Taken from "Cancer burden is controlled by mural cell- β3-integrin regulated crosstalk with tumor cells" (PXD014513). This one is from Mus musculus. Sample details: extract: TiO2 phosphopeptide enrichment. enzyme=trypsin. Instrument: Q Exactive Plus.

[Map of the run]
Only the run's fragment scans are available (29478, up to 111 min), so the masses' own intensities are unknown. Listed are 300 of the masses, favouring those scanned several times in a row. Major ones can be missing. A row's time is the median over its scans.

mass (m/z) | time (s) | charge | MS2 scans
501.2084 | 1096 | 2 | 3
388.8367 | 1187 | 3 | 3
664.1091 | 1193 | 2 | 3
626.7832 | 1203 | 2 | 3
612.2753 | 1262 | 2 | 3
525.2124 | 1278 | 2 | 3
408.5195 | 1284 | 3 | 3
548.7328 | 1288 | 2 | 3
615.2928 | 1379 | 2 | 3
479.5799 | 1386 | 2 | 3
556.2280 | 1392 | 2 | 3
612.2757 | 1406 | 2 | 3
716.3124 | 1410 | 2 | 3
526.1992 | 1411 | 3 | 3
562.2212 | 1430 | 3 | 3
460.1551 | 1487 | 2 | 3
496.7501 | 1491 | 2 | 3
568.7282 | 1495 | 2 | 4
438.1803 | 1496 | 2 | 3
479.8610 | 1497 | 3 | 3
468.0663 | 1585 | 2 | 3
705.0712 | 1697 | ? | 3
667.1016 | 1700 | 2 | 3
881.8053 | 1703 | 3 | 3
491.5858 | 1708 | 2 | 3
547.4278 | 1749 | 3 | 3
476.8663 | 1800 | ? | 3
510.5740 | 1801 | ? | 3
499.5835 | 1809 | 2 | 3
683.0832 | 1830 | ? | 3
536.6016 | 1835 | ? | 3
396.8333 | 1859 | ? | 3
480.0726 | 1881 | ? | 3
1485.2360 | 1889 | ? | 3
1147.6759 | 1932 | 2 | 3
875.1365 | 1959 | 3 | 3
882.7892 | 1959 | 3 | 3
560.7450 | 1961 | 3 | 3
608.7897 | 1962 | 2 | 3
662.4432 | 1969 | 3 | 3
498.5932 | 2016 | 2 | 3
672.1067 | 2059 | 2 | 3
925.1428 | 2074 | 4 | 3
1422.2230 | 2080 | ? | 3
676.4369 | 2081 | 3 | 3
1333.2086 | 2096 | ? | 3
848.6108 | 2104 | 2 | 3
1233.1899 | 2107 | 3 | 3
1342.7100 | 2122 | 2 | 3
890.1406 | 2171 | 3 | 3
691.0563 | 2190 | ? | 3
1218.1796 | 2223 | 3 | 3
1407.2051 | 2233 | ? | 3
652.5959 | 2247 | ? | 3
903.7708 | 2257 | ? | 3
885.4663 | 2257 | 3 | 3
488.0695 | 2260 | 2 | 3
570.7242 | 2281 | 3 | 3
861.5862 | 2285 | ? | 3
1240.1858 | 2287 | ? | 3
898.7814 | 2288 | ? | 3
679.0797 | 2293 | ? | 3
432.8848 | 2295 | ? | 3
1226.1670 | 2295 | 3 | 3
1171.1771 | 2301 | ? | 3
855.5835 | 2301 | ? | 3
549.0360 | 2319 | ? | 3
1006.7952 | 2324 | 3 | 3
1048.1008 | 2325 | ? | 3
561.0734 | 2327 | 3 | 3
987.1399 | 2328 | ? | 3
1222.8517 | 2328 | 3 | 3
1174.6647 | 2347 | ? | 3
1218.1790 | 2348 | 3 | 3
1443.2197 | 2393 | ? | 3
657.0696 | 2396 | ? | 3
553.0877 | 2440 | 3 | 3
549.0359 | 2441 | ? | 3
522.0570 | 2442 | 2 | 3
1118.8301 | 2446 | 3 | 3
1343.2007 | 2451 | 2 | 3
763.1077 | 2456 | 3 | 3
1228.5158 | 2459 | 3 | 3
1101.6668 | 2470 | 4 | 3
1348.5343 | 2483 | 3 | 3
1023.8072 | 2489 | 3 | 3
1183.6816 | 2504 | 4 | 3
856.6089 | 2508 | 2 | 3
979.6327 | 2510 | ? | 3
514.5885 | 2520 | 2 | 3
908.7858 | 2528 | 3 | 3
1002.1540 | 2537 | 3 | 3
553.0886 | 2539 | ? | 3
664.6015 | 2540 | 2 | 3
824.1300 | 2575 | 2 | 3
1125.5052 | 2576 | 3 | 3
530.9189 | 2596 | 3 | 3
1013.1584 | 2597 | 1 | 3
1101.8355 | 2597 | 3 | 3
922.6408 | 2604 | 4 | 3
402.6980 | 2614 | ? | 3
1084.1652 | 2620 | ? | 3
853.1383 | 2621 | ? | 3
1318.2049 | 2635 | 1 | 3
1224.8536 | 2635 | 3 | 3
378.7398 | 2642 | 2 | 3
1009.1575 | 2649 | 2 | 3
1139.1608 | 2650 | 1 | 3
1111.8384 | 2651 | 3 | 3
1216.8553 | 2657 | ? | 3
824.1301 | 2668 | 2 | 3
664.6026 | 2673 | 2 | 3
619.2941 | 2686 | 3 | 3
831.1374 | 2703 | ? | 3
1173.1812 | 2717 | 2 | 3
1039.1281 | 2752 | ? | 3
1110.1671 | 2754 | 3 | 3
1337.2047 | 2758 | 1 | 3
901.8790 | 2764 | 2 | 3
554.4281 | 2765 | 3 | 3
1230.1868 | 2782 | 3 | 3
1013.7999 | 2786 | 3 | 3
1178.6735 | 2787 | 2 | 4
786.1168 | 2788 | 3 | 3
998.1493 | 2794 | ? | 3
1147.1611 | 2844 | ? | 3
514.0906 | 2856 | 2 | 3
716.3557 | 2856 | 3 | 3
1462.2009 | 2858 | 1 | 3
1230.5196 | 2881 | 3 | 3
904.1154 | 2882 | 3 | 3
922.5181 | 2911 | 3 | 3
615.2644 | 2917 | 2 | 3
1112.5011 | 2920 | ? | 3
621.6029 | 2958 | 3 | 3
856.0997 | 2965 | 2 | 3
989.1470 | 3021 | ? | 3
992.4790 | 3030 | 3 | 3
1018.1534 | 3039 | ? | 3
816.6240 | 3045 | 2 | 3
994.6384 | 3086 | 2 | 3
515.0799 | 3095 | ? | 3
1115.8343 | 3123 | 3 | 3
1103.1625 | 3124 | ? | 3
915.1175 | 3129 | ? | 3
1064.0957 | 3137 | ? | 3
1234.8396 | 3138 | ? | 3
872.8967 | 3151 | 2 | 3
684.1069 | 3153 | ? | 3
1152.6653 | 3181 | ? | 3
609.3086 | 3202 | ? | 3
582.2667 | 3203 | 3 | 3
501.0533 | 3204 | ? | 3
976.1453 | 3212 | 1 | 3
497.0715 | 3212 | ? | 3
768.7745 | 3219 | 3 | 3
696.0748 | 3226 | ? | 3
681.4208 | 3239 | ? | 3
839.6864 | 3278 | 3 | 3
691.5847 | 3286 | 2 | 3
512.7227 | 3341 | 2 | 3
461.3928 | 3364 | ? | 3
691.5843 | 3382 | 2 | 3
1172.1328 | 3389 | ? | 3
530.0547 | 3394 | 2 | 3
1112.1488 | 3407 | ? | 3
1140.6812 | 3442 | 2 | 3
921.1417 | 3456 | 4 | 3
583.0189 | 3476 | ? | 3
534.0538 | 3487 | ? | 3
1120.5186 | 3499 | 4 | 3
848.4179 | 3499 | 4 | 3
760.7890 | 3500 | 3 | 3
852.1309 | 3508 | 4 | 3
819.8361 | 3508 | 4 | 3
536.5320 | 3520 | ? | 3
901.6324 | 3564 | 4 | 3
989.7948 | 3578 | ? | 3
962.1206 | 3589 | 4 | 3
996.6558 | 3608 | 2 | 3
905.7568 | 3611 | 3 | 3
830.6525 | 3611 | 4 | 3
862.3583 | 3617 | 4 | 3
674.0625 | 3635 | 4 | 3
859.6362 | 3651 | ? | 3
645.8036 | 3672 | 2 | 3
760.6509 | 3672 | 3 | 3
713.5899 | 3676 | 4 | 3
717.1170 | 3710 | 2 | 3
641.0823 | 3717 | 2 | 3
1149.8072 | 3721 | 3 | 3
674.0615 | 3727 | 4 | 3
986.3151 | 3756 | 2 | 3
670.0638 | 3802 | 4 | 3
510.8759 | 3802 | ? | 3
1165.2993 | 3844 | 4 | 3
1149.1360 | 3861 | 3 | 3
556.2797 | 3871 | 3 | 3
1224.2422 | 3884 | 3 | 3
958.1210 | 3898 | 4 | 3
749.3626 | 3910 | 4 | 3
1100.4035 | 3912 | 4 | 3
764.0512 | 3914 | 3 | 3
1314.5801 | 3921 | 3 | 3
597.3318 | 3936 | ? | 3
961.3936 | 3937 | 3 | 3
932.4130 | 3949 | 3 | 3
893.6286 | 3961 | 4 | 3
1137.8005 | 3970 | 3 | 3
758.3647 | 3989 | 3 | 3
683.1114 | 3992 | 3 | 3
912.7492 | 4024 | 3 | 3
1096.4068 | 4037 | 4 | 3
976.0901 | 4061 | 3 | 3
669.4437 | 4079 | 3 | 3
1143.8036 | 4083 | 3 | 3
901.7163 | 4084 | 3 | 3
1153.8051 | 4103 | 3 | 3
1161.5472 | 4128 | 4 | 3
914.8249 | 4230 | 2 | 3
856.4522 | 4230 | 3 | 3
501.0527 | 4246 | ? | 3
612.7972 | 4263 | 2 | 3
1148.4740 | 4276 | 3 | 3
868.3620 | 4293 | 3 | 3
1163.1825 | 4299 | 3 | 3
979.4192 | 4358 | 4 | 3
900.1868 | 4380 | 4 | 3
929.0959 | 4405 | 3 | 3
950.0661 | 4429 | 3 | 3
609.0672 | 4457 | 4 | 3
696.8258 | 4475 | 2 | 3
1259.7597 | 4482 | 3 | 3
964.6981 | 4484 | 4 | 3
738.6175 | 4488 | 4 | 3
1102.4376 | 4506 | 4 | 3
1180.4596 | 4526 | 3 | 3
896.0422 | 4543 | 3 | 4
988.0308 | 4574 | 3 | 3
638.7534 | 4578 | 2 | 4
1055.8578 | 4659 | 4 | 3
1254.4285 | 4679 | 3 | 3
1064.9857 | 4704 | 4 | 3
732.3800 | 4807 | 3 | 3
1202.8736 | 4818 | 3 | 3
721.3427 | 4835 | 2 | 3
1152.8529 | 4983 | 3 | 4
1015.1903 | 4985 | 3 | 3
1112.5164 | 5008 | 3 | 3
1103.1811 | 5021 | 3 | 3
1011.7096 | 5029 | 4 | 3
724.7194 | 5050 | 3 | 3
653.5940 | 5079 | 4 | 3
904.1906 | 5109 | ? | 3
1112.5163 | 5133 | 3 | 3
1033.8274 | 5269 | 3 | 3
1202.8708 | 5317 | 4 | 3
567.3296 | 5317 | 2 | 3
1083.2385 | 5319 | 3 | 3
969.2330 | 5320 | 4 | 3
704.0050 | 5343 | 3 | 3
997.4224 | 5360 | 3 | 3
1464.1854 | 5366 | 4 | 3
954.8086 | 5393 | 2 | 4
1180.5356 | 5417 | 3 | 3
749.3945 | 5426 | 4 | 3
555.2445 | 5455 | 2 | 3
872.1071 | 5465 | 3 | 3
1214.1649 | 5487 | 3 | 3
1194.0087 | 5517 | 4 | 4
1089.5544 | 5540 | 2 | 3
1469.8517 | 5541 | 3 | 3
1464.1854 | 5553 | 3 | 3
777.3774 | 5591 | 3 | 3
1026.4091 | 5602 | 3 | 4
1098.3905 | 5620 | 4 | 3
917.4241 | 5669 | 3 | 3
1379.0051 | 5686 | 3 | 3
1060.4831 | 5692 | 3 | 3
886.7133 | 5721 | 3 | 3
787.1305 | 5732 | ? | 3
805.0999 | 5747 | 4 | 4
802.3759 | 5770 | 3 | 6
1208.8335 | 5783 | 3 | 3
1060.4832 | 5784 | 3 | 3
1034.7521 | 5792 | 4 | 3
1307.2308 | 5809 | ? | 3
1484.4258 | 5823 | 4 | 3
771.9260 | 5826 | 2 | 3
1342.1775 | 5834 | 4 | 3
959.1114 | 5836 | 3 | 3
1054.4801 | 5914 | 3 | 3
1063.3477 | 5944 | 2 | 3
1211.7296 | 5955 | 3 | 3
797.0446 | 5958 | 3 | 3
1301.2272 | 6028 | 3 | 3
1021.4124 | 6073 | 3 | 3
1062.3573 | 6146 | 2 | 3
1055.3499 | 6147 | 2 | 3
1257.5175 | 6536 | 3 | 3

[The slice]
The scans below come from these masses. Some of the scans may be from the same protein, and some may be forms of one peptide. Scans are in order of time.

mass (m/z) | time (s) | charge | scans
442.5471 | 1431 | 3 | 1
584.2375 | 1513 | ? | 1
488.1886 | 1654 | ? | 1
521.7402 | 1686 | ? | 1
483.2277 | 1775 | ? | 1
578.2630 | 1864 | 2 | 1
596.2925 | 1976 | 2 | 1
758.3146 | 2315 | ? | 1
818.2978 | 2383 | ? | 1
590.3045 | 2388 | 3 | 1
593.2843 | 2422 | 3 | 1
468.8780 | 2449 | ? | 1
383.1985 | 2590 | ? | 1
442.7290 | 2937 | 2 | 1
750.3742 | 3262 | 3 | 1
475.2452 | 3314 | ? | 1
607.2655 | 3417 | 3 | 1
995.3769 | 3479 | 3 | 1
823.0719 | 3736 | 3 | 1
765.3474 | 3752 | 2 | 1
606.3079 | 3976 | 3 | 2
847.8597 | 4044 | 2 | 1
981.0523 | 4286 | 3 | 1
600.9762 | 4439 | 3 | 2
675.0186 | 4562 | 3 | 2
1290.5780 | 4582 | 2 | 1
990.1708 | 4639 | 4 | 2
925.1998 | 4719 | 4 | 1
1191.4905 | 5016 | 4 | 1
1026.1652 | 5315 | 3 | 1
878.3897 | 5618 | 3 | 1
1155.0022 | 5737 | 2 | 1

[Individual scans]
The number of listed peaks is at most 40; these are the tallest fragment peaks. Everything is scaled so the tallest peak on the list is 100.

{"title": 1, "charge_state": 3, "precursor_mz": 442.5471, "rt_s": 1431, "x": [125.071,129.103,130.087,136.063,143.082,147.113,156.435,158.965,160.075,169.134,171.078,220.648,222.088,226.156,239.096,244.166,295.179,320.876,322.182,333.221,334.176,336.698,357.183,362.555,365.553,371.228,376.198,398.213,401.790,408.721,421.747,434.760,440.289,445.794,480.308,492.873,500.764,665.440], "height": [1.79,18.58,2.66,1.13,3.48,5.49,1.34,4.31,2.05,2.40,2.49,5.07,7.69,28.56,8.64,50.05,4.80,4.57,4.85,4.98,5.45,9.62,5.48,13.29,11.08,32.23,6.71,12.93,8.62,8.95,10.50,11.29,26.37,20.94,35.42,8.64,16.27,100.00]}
Ions assigned:
  147.11 y1
  244.17 y2
  440.29 y4
  220.65 y4 2+
  665.44 y6
  333.22 y6 2+
  445.79 y8 2+
  129.10 y1-H2O
  130.09 y1-NH3
  226.16 y2-H2O
  480.31 y9-H3PO4 2+
  171.08 b2-H3PO4
Ranking: {"S[Phospho]TS[Phospho]PKPKPVPK": "likely", "ST[Phospho]S[Phospho]PKPKPVPK": "unlikely"}
Too few site-determining ions to place the modification firmly.

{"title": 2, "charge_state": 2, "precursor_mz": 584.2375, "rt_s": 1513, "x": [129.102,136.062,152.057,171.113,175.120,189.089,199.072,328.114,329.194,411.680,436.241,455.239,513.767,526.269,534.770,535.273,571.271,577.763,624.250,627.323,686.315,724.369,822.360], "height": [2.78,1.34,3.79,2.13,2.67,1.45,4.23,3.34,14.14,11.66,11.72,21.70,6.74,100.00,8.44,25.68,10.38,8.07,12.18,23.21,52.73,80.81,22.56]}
Ions assigned:
  175.12 y1
  329.19 y3
  624.25 y6
  822.36 y8
  411.68 y8 2+
  455.24 y5-H3PO4
  526.27 y6-H3PO4
  627.32 y7-H3PO4
  724.37 y8-H3PO4
  199.07 b2-H2O
  328.11 b3-H2O
  189.09 a2
Ranking: {"ESEPTAGS[Phospho]PGR": "confident"}

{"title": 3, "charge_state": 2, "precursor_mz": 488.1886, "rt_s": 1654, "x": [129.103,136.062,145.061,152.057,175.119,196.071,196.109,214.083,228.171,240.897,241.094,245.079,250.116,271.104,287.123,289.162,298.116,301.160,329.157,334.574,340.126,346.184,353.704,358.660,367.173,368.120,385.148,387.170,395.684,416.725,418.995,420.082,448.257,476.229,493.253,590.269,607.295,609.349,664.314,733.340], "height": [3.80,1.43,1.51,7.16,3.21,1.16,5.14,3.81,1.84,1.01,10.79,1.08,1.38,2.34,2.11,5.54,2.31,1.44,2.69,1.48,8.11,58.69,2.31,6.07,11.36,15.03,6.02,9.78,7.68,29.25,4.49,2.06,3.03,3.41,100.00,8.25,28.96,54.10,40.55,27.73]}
Ions assigned:
  175.12 y1
  289.16 y3
  346.18 y4
  493.25 y5
  607.30 y6
  664.31 y7
  145.06 b2
  329.16 y4-NH3
  476.23 y5-NH3
  590.27 y6-NH3
  733.34 y8-H3PO4
  367.17 y8-H3PO4 2+
  395.68 y9-H3PO4 2+
  214.08 b3-H3PO4
  271.10 b4-H3PO4
  385.15 b5-H3PO4
Ranking: {"SGS[Phospho]GNFGGGR": "confident"}

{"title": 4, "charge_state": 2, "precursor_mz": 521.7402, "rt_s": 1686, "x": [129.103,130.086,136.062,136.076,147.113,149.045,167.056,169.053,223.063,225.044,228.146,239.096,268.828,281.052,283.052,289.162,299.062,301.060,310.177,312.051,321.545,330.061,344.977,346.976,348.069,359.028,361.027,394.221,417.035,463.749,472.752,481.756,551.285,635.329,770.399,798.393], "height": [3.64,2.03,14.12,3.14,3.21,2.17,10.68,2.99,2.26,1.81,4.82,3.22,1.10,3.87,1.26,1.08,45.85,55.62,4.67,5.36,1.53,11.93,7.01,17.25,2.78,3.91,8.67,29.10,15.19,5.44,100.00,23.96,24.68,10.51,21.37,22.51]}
Ions assigned:
  147.11 y1
  310.18 y2
  551.29 y5
  228.15 b2
  129.10 y1-H2O
  130.09 y1-NH3
  394.22 b4-H3PO4
  635.33 b7-H3PO4
  798.39 b8-H3PO4
  472.75 p-H3PO4 2+
  136.08 imm(Y)
Ranking: {"RAPS[Phospho]PGSYK": "confident"}

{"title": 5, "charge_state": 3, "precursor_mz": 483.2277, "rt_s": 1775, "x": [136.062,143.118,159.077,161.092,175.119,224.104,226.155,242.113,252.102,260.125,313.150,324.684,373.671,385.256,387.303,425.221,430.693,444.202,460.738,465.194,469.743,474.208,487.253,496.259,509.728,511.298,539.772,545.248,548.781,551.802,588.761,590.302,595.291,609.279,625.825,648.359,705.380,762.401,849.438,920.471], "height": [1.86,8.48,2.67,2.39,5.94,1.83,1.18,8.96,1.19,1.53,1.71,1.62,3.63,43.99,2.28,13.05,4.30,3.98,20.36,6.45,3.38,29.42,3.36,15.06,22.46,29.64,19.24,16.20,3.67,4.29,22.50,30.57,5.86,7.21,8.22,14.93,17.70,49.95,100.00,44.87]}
Ions assigned:
  175.12 y1
  385.26 y3
  609.28 y5
  373.67 y6 2+
  430.69 y8 2+
  474.21 y9 2+
  509.73 y10 2+
  545.25 y11 2+
  588.76 y12 2+
  511.30 y5-H3PO4
  648.36 y6-H3PO4
  324.68 y6-H3PO4 2+
  705.38 y7-H3PO4
  762.40 y8-H3PO4
  849.44 y9-H3PO4
  425.22 y9-H3PO4 2+
  920.47 y10-H3PO4
  460.74 y10-H3PO4 2+
  496.26 y11-H3PO4 2+
  539.77 y12-H3PO4 2+
  590.30 y13-H3PO4 2+
  625.83 y14-H3PO4 2+
  143.12 a2
  159.08 internal SA
  242.11 internal ATS-H2O
  260.13 internal ATS
Ranking: {"VATSAASGGHGS[Phospho]PLR": "confident"}

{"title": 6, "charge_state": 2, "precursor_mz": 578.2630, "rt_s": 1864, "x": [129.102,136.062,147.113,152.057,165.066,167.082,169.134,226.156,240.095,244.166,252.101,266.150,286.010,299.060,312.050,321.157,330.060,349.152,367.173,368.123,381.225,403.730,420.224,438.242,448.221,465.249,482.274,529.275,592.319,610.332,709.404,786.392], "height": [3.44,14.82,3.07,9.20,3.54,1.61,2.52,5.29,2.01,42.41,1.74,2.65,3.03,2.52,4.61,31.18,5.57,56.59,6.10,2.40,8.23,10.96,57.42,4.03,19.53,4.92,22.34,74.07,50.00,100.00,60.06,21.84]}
Ions assigned:
  147.11 y1
  244.17 y2
  381.23 y3
  482.27 y4
  610.33 y5
  709.40 y6
  403.73 y7 2+
  129.10 y1-H2O
  226.16 y2-H2O
  465.25 y4-NH3
  592.32 y5-H2O
  438.24 y8-H3PO4 2+
  165.07 b2-H2O
  252.10 b3-H3PO4
  349.15 b4-H3PO4
  448.22 b5-H3PO4
  529.28 p-H3PO4 2+
  367.17 internal QTH
Ranking: {"[Gln->pyro-Glu]-QAS[Phospho]PVQTHPK": "confident"}

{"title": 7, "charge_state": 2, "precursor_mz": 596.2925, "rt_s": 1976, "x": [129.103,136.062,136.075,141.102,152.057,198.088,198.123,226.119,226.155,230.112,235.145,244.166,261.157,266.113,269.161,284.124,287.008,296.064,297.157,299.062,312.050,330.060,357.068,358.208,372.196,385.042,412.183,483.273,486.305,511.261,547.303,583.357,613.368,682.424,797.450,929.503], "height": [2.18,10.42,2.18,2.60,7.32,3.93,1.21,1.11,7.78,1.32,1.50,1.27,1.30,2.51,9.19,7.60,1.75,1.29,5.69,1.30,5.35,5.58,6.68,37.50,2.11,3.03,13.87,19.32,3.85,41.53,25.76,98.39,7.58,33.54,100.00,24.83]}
Ions assigned:
  261.16 y2
  358.21 y3
  486.31 y4
  583.36 y5
  682.42 y6
  797.45 y7
  296.06 b3
  129.10 y1-H2O
  483.27 y9-H3PO4 2+
  198.09 b3-H3PO4
  297.16 b4-H3PO4
  412.18 b5-H3PO4
  547.30 p-H3PO4 2+
  226.16 internal PK
Ranking: {"AGS[Phospho]VDVPKPNK": "confident"}

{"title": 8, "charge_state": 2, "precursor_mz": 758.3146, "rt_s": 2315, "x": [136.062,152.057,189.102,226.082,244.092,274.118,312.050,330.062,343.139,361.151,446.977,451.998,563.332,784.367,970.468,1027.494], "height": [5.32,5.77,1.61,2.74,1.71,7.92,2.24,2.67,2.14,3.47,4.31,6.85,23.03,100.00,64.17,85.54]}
Ions assigned:
  784.37 y8
  970.47 y10
  1027.49 y11
  244.09 b3-H3PO4
Ranking: {"SS[Phospho]SFGSVSTSSTSSK": "possible", "S[Phospho]SSFGSVSTSSTSSK": "unlikely", "SSS[Phospho]FGSVSTSSTSSK": "unlikely"}
Too few site-determining ions to place the modification firmly.

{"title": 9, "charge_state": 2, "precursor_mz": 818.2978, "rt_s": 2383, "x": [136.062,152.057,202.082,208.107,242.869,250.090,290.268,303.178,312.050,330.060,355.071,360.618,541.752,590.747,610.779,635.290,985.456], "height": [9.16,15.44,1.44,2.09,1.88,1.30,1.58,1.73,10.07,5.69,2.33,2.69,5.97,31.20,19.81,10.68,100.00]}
Ions assigned:
  303.18 y2
  635.29 y5
  590.75 y10 2+
  202.08 b2
  985.46 y9-H3PO4
  541.75 y10-H3PO4 2+
Ranking: {"NSSS[Phospho]PPS[Phospho]PSSMNQR": "possible", "NSS[Phospho]SPPS[Phospho]PSSMNQR": "unlikely", "NSSS[Phospho]PPSPS[Phospho]SMNQR": "unlikely"}
Too few site-determining ions to place the modification firmly.

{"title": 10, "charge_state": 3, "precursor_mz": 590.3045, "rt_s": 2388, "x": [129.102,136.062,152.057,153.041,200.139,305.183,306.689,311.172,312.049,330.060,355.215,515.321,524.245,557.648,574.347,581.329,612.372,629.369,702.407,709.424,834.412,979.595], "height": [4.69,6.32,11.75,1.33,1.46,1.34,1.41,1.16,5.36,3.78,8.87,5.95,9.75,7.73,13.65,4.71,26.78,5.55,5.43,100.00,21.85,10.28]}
Ions assigned:
  305.18 y3
  515.32 y5
  612.37 y6
  306.69 y6 2+
  709.42 y7
  355.22 y7 2+
  979.60 y10
  574.35 y12 2+
  702.41 y15 2+
  129.10 y1-H2O
  200.14 y2-H2O
  629.37 y13-H2O 2+
  524.25 b6-H3PO4
  834.41 b10-H3PO4
  557.65 p-H3PO4 3+
  311.17 internal PAAA
Ranking: {"S[Phospho]PTGAQPAAAKPPPLSAK": "likely", "SPT[Phospho]GAQPAAAKPPPLSAK": "unlikely"}
Too few site-determining ions to place the modification firmly.

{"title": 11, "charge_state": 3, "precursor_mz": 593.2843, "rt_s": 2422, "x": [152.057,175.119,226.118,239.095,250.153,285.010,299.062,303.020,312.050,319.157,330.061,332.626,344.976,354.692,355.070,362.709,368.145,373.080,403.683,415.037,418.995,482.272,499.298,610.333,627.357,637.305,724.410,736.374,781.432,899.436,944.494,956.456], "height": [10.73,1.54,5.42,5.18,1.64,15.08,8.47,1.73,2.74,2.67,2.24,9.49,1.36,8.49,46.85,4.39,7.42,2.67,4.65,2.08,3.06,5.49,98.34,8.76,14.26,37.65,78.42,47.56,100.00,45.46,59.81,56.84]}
Ions assigned:
  175.12 y1
  499.30 y4
  250.15 y4 2+
  627.36 y5
  724.41 y6
  362.71 y6 2+
  781.43 y7
  944.49 y8
  368.15 b6 2+
  482.27 y4-NH3
  610.33 y5-NH3
  637.31 b6-H3PO4
  319.16 b6-H3PO4 2+
  736.37 b7-H3PO4
  899.44 b8-H3PO4
  956.46 b9-H3PO4
  226.12 internal PQ
Ranking: {"APS[Phospho]RQDVYGPQPQVR": "confident"}

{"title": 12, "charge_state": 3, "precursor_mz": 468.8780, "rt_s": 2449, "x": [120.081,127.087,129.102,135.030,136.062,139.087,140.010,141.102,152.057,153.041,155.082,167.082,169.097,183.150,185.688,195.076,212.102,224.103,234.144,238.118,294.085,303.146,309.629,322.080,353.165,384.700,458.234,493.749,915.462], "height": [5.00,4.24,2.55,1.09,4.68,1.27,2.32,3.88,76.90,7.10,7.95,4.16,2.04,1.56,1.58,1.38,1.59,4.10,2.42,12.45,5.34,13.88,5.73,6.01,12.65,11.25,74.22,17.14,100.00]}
Ions assigned:
  303.15 y2
  353.17 y5 2+
  915.46 y7
  458.23 y7 2+
  493.75 y8 2+
  155.08 b2
  322.08 b3
  224.10 b3-H3PO4
  127.09 a2
  294.09 a3
  141.10 internal PA-CO
  169.10 internal PA
  120.08 imm(F)
Ranking: {"GPS[Phospho]PAPLHQHHF": "confident"}

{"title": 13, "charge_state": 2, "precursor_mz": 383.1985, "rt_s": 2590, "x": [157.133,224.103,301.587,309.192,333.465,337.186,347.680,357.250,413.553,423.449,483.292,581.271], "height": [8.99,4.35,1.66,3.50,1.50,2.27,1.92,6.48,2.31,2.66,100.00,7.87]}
Ions assigned:
  357.25 y3
  581.27 y5
  347.68 y6 2+
  483.29 y5-H3PO4
  157.13 a2
Ranking: {"ALGS[Phospho]PLK": "probable"}

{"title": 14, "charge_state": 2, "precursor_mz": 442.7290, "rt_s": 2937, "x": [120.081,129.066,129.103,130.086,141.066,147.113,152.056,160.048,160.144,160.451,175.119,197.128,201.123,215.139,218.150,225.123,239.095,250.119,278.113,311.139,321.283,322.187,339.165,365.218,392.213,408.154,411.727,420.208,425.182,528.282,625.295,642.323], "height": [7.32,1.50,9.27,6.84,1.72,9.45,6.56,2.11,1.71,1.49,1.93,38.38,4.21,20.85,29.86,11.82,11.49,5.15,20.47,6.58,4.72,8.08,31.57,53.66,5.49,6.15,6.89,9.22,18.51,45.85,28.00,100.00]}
Ions assigned:
  147.11 y1
  218.15 y2
  365.22 y3
  528.28 y4
  642.32 y5
  129.10 y1-H2O
  130.09 y1-NH3
  201.12 y2-NH3
  625.30 y5-NH3
  225.12 b2-H2O
  339.17 b3-H2O
  215.14 a2
  250.12 internal NY-CO
  278.11 internal NY
  311.14 internal YF
  425.18 internal NYF
  120.08 imm(F)
Ranking: {"ELNYFAK": "probable"}

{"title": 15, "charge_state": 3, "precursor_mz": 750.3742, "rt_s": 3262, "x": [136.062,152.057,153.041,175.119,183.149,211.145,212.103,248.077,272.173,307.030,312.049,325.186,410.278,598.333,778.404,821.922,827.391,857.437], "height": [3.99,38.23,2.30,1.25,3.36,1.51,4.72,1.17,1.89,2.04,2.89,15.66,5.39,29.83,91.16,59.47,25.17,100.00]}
Ions assigned:
  175.12 y1
  272.17 y2
  598.33 y6
  827.39 y16 2+
  211.15 b2
  325.19 b3
  778.40 y16-H3PO4 2+
  821.92 y17-H3PO4 2+
  857.44 y18-H3PO4 2+
  183.15 a2
  212.10 internal PN
Ranking: {"LPNLASPSAEGPPRPS[Phospho]PGTAPR": "likely", "LPNLASPS[Phospho]AEGPPRPSPGTAPR": "unlikely"}
Too few site-determining ions to place the modification firmly.

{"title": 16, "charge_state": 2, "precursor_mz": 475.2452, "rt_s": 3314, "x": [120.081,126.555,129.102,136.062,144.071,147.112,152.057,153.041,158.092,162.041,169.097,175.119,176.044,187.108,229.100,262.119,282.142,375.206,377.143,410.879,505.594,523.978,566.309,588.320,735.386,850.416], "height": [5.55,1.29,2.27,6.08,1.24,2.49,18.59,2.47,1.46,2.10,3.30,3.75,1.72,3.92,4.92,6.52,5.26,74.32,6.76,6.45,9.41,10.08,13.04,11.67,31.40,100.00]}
Ions assigned:
  147.11 y1
  375.21 y3
  588.32 y5
  735.39 y6
  850.42 y7
  129.10 y1-H2O
  187.11 a2
  229.10 internal PM
  262.12 internal FN
  377.14 internal DFN
  120.08 imm(F)
Ranking: {"VDFNVPMK": "probable"}

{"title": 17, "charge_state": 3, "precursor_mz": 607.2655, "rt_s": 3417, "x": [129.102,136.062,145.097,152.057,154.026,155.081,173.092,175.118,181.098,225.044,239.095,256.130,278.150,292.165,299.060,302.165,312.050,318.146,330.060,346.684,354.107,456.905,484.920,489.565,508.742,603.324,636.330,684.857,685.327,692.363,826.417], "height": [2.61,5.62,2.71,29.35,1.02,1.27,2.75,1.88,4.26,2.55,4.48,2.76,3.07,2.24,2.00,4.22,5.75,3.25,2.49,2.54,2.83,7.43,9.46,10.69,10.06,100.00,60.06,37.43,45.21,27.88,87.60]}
Ions assigned:
  175.12 y1
  603.32 y5
  302.17 y5 2+
  685.33 y12 2+
  489.57 y13 3+
  173.09 b2
  354.11 b3
  826.42 y8-H3PO4
  636.33 y12-H3PO4 2+
  684.86 y13-H3PO4 2+
  155.08 b2-H2O
  256.13 b3-H3PO4
  145.10 a2
  292.17 internal YK
  318.15 internal PGY
Ranking: {"TAT[Phospho]PPGYKPGS[Phospho]PPSFR": "likely", "T[Phospho]ATPPGYKPGS[Phospho]PPSFR": "unlikely"}
Too few site-determining ions to place the modification firmly.

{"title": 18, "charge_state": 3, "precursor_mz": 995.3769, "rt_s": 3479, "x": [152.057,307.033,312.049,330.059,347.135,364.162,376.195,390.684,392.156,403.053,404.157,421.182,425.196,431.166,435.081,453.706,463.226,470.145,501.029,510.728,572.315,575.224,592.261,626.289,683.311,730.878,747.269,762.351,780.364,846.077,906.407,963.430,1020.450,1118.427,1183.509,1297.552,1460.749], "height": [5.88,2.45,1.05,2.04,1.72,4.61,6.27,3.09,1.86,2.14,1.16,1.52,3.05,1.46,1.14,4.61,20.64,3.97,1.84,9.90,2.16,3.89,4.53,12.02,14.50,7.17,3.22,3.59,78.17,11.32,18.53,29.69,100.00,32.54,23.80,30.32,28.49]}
Ions assigned:
  376.20 y4
  463.23 y5
  626.29 y6
  683.31 y7
  780.36 y8
  390.68 y8 2+
  1118.43 y12
  392.16 b5
  762.35 y8-H2O
  425.20 y9-H3PO4 2+
  906.41 y10-H3PO4
  453.71 y10-H3PO4 2+
  963.43 y11-H3PO4
  1020.45 y12-H3PO4
  510.73 y12-H3PO4 2+
  1183.51 y13-H3PO4
  592.26 y13-H3PO4 2+
  1297.55 y15-H3PO4
  431.17 b6-H2O
  575.22 b8-H2O
  747.27 b10-H2O
  364.16 a5
Ranking: {"GGGGYGGSGDGYNGFGNDGGYGGGS[Phospho]PGYSGGSR": "probable"}

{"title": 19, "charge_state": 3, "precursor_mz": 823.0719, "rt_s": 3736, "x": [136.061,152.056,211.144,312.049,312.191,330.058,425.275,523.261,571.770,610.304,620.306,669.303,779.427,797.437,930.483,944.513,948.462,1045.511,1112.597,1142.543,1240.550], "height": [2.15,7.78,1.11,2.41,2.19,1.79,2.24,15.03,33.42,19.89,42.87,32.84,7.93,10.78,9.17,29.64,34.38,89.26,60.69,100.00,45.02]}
Ions assigned:
  610.30 y5
  1240.55 y11
  669.30 y12 2+
  211.14 b2
  425.28 b4
  797.44 b8
  944.51 b9
  948.46 y9-H3PO4
  1045.51 y10-H3PO4
  523.26 y10-H3PO4 2+
  779.43 b8-H2O
  1112.60 b11-H2O
  312.19 internal PIT
Ranking: {"IPITPTSSFVSPPPPTAS[Phospho]PHSNR": "likely", "IPITPTSSFVSPPPPT[Phospho]ASPHSNR": "unlikely"}
Too few site-determining ions to place the modification firmly.

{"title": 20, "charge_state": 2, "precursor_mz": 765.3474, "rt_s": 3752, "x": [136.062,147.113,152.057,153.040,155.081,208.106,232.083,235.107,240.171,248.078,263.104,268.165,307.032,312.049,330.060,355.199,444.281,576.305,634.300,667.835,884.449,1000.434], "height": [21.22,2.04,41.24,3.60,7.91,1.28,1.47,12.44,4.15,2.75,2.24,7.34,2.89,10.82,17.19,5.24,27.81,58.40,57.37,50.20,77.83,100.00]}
Ions assigned:
  147.11 y1
  444.28 y4
  1000.43 y9
  634.30 y12 2+
  263.10 b2
  235.11 a2
  268.17 internal PGI
  355.20 internal PGIS
Ranking: {"DFPGISNTSS[Phospho]PTVK": "possible", "DFPGISNTS[Phospho]SPTVK": "unlikely", "DFPGIS[Phospho]NTSSPTVK": "unlikely", "DFPGISNT[Phospho]SSPTVK": "unlikely"}
Too few site-determining ions to place the modification firmly.

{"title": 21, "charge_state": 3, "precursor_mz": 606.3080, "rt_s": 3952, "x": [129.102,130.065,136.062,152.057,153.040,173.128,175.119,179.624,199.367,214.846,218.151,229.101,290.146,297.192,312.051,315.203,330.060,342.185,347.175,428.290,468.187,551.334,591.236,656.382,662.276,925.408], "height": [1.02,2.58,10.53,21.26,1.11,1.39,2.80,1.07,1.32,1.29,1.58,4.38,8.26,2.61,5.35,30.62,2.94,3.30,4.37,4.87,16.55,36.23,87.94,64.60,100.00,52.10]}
Ions assigned:
  218.15 y2
  315.20 y3
  428.29 y4
  656.38 y6
  468.19 b9 2+
  129.10 y1-H2O
  297.19 y3-H2O
  342.19 internal LPM
Ranking: {"GSS[Phospho]PKPPGM[Oxidation]ILPMIPAK": "likely", "GS[Phospho]SPKPPGM[Oxidation]ILPMIPAK": "unlikely"}
Too few site-determining ions to place the modification firmly.

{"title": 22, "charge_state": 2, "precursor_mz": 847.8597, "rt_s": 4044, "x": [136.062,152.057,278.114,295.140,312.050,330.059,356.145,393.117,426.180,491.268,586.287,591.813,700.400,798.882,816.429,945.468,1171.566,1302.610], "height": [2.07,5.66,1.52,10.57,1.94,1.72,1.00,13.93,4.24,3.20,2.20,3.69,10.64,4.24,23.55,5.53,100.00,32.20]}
Ions assigned:
  491.27 y4
  816.43 y7
  945.47 y8
  1171.57 y10
  586.29 y10 2+
  1302.61 y11
  393.12 b3
  295.14 b3-H3PO4
  426.18 b4-H3PO4
  798.88 p-H3PO4 2+
  356.15 internal PEE
Ranking: {"S[Phospho]PQMPEEPLDMNVK": "probable"}

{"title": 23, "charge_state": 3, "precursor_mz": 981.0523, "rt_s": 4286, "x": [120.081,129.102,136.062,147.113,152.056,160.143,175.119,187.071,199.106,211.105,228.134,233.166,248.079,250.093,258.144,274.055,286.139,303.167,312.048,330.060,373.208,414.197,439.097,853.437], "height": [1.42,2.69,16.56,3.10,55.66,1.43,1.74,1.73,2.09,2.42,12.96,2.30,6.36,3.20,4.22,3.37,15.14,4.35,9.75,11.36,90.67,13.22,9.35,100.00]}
Ions assigned:
  147.11 y1
  373.21 y3
  187.07 b2
  286.14 b3
  414.20 b4
  129.10 y1-H2O
  258.14 a3
  120.08 imm(F)
Ranking: {"ADVQLFMADDAYS[Phospho]HHS[Phospho]GVDYADPEK": "unlikely", "ADVQLFMADDAYSHHS[Phospho]GVDY[Phospho]ADPEK": "unlikely", "ADVQLFMADDAYS[Phospho]HHSGVDY[Phospho]ADPEK": "unlikely", "ADVQLFMADDAY[Phospho]SHHS[Phospho]GVDYADPEK": "unlikely"}
Too few site-determining ions to place the modification firmly.

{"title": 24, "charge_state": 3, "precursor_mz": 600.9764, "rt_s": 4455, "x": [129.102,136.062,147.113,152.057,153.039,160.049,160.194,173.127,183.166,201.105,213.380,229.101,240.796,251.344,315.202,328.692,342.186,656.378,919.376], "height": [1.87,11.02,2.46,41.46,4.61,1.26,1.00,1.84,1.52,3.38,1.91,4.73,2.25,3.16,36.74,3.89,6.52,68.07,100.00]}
Ions assigned:
  147.11 y1
  315.20 y3
  656.38 y6
  328.69 y6 2+
  919.38 b9
  129.10 y1-H2O
  201.11 internal PM-CO
  229.10 internal PM
  342.19 internal LPM
Ranking: {"GSS[Phospho]PKPPGMILPMIPAK": "likely", "GS[Phospho]SPKPPGMILPMIPAK": "unlikely"}
Too few site-determining ions to place the modification firmly.

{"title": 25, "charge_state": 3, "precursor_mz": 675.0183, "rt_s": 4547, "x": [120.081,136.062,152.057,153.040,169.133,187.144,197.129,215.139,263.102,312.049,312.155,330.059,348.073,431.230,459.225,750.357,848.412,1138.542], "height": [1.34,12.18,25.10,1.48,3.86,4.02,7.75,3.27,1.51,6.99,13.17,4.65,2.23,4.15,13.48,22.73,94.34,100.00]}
Ions assigned:
  1138.54 y10
  750.36 y13 2+
  848.41 y15 2+
  215.14 b2
  197.13 b2-H2O
  187.14 a2
  263.10 internal DF
  312.16 internal PVD
  459.23 internal PVDF
  120.08 imm(F)
Ranking: {"ITLPVDFVTADKFDENAK": "possible"}

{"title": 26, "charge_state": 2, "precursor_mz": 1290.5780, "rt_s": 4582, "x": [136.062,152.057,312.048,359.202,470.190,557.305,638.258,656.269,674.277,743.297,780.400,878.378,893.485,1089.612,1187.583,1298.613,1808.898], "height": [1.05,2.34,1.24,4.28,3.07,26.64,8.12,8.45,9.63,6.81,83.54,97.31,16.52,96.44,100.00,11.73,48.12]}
Ions assigned:
  359.20 y3
  557.31 y5
  878.38 y8
  1187.58 y11
  674.28 b6
  780.40 y8-H3PO4
  893.49 y9-H3PO4
  1089.61 y11-H3PO4
  1298.61 y12-H2O
  1808.90 y18-H3PO4
  470.19 b5-H2O
  656.27 b6-H2O
  743.30 b7-H2O
Ranking: {"ESSPSWSTDSSLEPVLPGS[Phospho]PTPSR": "probable"}

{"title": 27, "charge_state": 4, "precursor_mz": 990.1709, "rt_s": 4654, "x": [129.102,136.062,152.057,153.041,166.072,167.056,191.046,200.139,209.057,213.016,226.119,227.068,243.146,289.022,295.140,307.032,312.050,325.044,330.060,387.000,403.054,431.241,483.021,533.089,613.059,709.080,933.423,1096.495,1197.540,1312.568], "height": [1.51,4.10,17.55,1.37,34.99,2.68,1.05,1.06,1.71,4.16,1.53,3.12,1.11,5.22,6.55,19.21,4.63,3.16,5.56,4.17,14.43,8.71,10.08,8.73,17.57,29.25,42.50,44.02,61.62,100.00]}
Ions assigned: none made
Ranking: no peptide assigned

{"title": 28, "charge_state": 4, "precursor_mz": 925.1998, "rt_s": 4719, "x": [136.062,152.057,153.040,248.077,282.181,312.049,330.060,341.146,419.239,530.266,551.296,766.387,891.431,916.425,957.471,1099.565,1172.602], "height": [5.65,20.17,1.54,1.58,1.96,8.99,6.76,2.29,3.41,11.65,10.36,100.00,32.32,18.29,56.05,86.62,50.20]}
Ions assigned:
  419.24 y3
  766.39 y6
  1099.57 y9
  551.30 b5
  891.43 b8
  530.27 b10 2+
  1172.60 b11
  957.47 y18-H3PO4 2+
  282.18 internal PAI
  341.15 internal PQD
Ranking: {"AQHTLPQDPAIVQSSLGSASAS[Phospho]PFQPHVPYSPFR": "possible", "AQHTLPQDPAIVQSSLGS[Phospho]ASASPFQPHVPYSPFR": "unlikely", "AQHTLPQDPAIVQSSLGSAS[Phospho]ASPFQPHVPYSPFR": "unlikely"}
Too few site-determining ions to place the modification firmly.

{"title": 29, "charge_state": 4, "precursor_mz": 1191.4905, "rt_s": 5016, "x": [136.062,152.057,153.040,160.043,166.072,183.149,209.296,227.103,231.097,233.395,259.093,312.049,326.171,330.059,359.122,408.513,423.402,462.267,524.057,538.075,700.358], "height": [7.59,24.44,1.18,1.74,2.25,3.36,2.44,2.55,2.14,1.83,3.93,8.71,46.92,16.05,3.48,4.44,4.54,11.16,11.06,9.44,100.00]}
Ions assigned: none made
Ranking: not identified

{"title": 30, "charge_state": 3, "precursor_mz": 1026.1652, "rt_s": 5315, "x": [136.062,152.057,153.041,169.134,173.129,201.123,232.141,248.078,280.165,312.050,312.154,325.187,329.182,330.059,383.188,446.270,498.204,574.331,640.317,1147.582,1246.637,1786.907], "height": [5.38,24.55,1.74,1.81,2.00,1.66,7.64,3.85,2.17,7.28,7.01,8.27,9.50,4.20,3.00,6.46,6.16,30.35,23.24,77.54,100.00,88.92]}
Ions assigned:
  232.14 y2
  446.27 y4
  574.33 y5
  201.12 b2
  329.18 b3
  1147.58 y10-H3PO4
  1786.91 y17-H3PO4
  312.15 b3-NH3
  173.13 a2
  325.19 internal VQP
  498.20 internal PMGPD
Ranking: {"TVQPVPMGPDGLPVDASAVS[Phospho]NNYIQTLGR": "probable"}

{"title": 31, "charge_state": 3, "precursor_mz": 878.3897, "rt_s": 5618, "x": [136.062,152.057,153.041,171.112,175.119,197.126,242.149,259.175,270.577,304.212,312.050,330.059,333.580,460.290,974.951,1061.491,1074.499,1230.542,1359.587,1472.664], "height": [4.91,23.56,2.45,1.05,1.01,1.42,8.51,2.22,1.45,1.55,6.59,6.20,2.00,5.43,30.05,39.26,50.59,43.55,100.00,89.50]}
Ions assigned:
  175.12 y1
  460.29 y4
  1230.54 y10
  1359.59 y11
  1472.66 y12
  242.15 b3
  171.11 internal GL
Ranking: {"AGLQS[Phospho]LETSGHLEDDFDMFALTR": "possible", "AGLQSLETS[Phospho]GHLEDDFDMFALTR": "unlikely", "AGLQSLET[Phospho]SGHLEDDFDMFALTR": "unlikely"}
Too few site-determining ions to place the modification firmly.

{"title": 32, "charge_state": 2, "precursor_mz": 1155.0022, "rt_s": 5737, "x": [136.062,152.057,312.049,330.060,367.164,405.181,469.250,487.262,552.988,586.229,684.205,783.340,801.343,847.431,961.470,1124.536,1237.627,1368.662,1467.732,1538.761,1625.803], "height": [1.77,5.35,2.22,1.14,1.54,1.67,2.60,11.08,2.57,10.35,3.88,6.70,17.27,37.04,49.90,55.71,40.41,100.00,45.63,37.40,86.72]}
Ions assigned:
  847.43 y7
  961.47 y8
  1124.54 y9
  1237.63 y10
  1368.66 y11
  1467.73 y12
  1538.76 y13
  1625.80 y14
  684.21 b5
  586.23 b5-H3PO4
Ranking: {"S[Phospho]C[Carbamidomethyl]ENLSAVMLYNPGLEFER": "probable"}

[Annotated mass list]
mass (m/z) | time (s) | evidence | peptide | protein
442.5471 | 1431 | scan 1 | S[Phospho]TS[Phospho]PKPKPVPK (site uncertain) | Mycbp2
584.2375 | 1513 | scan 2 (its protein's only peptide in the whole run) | ESEPTAGS[Phospho]PGR | Wtip (rests on one peptide)
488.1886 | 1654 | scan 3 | SGS[Phospho]GNFGGGR | Hnrnpa1
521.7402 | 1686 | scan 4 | RAPS[Phospho]PGSYK | Atn1
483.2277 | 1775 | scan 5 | VATSAASGGHGS[Phospho]PLR | Map7d2
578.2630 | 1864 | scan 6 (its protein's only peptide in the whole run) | [Gln->pyro-Glu]-QAS[Phospho]PVQTHPK | Card6 (rests on one peptide)
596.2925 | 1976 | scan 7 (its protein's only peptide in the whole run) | AGS[Phospho]VDVPKPNK | Nop2 (rests on one peptide)
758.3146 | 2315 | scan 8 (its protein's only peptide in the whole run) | SS[Phospho]SFGSVSTSSTSSK (site uncertain) | Snx16 (rests on one peptide)
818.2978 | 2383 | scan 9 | NSSS[Phospho]PPS[Phospho]PSSMNQR (uncertain) | Irf2bp2, if the peptide is right
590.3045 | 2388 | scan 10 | S[Phospho]PTGAQPAAAKPPPLSAK (site uncertain) | Irf2bp2
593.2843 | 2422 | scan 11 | APS[Phospho]RQDVYGPQPQVR | Ctnnd1
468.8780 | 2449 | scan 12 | GPS[Phospho]PAPLHQHHF | Limd1
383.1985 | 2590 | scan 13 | ALGS[Phospho]PLK | Map7d2
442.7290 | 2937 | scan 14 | ELNYFAK | Pgk1
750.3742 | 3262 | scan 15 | LPNLASPSAEGPPRPS[Phospho]PGTAPR (site uncertain) | Tom1
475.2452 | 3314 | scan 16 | VDFNVPMK | Pgk1 (or a close relative)
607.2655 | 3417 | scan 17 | TAT[Phospho]PPGYKPGS[Phospho]PPSFR (site uncertain) | Atn1
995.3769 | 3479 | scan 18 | GGGGYGGSGDGYNGFGNDGGYGGGS[Phospho]PGYSGGSR | a variant or close relative of Hnrnpa1
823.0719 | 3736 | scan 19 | IPITPTSSFVSPPPPTAS[Phospho]PHSNR (site uncertain) | Irf2bp2
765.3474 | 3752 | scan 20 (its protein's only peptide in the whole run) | DFPGISNTSS[Phospho]PTVK (site uncertain) | Hps5 (rests on one peptide)
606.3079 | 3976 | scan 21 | GSS[Phospho]PKPPGM[Oxidation]ILPMIPAK (site uncertain) | Sh3pxd2b
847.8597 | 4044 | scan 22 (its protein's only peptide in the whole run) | S[Phospho]PQMPEEPLDMNVK | Jade3 (rests on one peptide)
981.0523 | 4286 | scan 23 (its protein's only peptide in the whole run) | ADVQLFMADDAYS[Phospho]HHS[Phospho]GVDYADPEK (only a guess) | Cav2, if the peptide is right (rests on one peptide)
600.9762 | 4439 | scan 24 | GSS[Phospho]PKPPGMILPMIPAK (site uncertain) | Sh3pxd2b
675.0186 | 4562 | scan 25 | ITLPVDFVTADKFDENAK (uncertain) | Pgk1, if the peptide is right
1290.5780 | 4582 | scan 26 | ESSPSWSTDSSLEPVLPGS[Phospho]PTPSR | Limd1
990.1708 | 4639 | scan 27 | unknown | -
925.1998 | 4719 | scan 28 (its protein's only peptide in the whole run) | AQHTLPQDPAIVQSSLGSASAS[Phospho]PFQPHVPYSPFR (only a guess) | Lsm14b, if the peptide is right (rests on one peptide)
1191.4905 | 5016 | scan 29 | unknown | -
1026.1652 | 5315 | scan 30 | TVQPVPMGPDGLPVDASAVS[Phospho]NNYIQTLGR | Ctnnd1
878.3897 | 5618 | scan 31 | AGLQS[Phospho]LETSGHLEDDFDMFALTR (site uncertain) | Tom1
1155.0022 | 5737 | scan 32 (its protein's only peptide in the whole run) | S[Phospho]C[Carbamidomethyl]ENLSAVMLYNPGLEFER | Kif16b (rests on one peptide)

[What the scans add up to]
- Scans 3 and 18: 2 peptides of Heterogeneous nuclear ribonucleoprotein A1 (Hnrnpa1, P49312) or of its close relatives.
- Scans 4 and 17: 2 peptides of Atrophin-1 (Atn1, O35126). These scans cover residues 627-651 of its 1175 residues.
- Scans 5 and 13: 2 peptides of MAP7 domain-containing protein 2 (Map7d2, A2AG50). These scans cover residues 252-258 and 304-318 of its 781 residues.
- Scans 10 and 19: 2 peptides of Interferon regulatory factor 2-binding protein 2 (Irf2bp2, E9Q1P8). These scans cover residues 71-88 and 372-394 of its 570 residues. Scan 9 may belong here too.
- Scans 11 and 30: 2 peptides of Catenin delta-1 (Ctnnd1, P30999). These scans cover residues 152-180 and 250-264 of its 938 residues.
- Scans 12 and 26: 2 peptides of LIM domain-containing protein 1 (Limd1, Q9QXD8). These scans cover residues 395-418 and 657-668 of its 668 residues.
- Scans 14 and 16: 2 peptides of Phosphoglycerate kinase 1 (Pgk1, P09411). These scans cover residues 23-30 and 193-199 of its 417 residues. 1 of the peptides could also come from a close relative. Scan 25 may belong here too.
- Scans 15 and 31: 2 peptides of Target of Myb1 membrane trafficking protein (Tom1, O88746). These scans cover residues 351-373 and 457-478 of its 492 residues.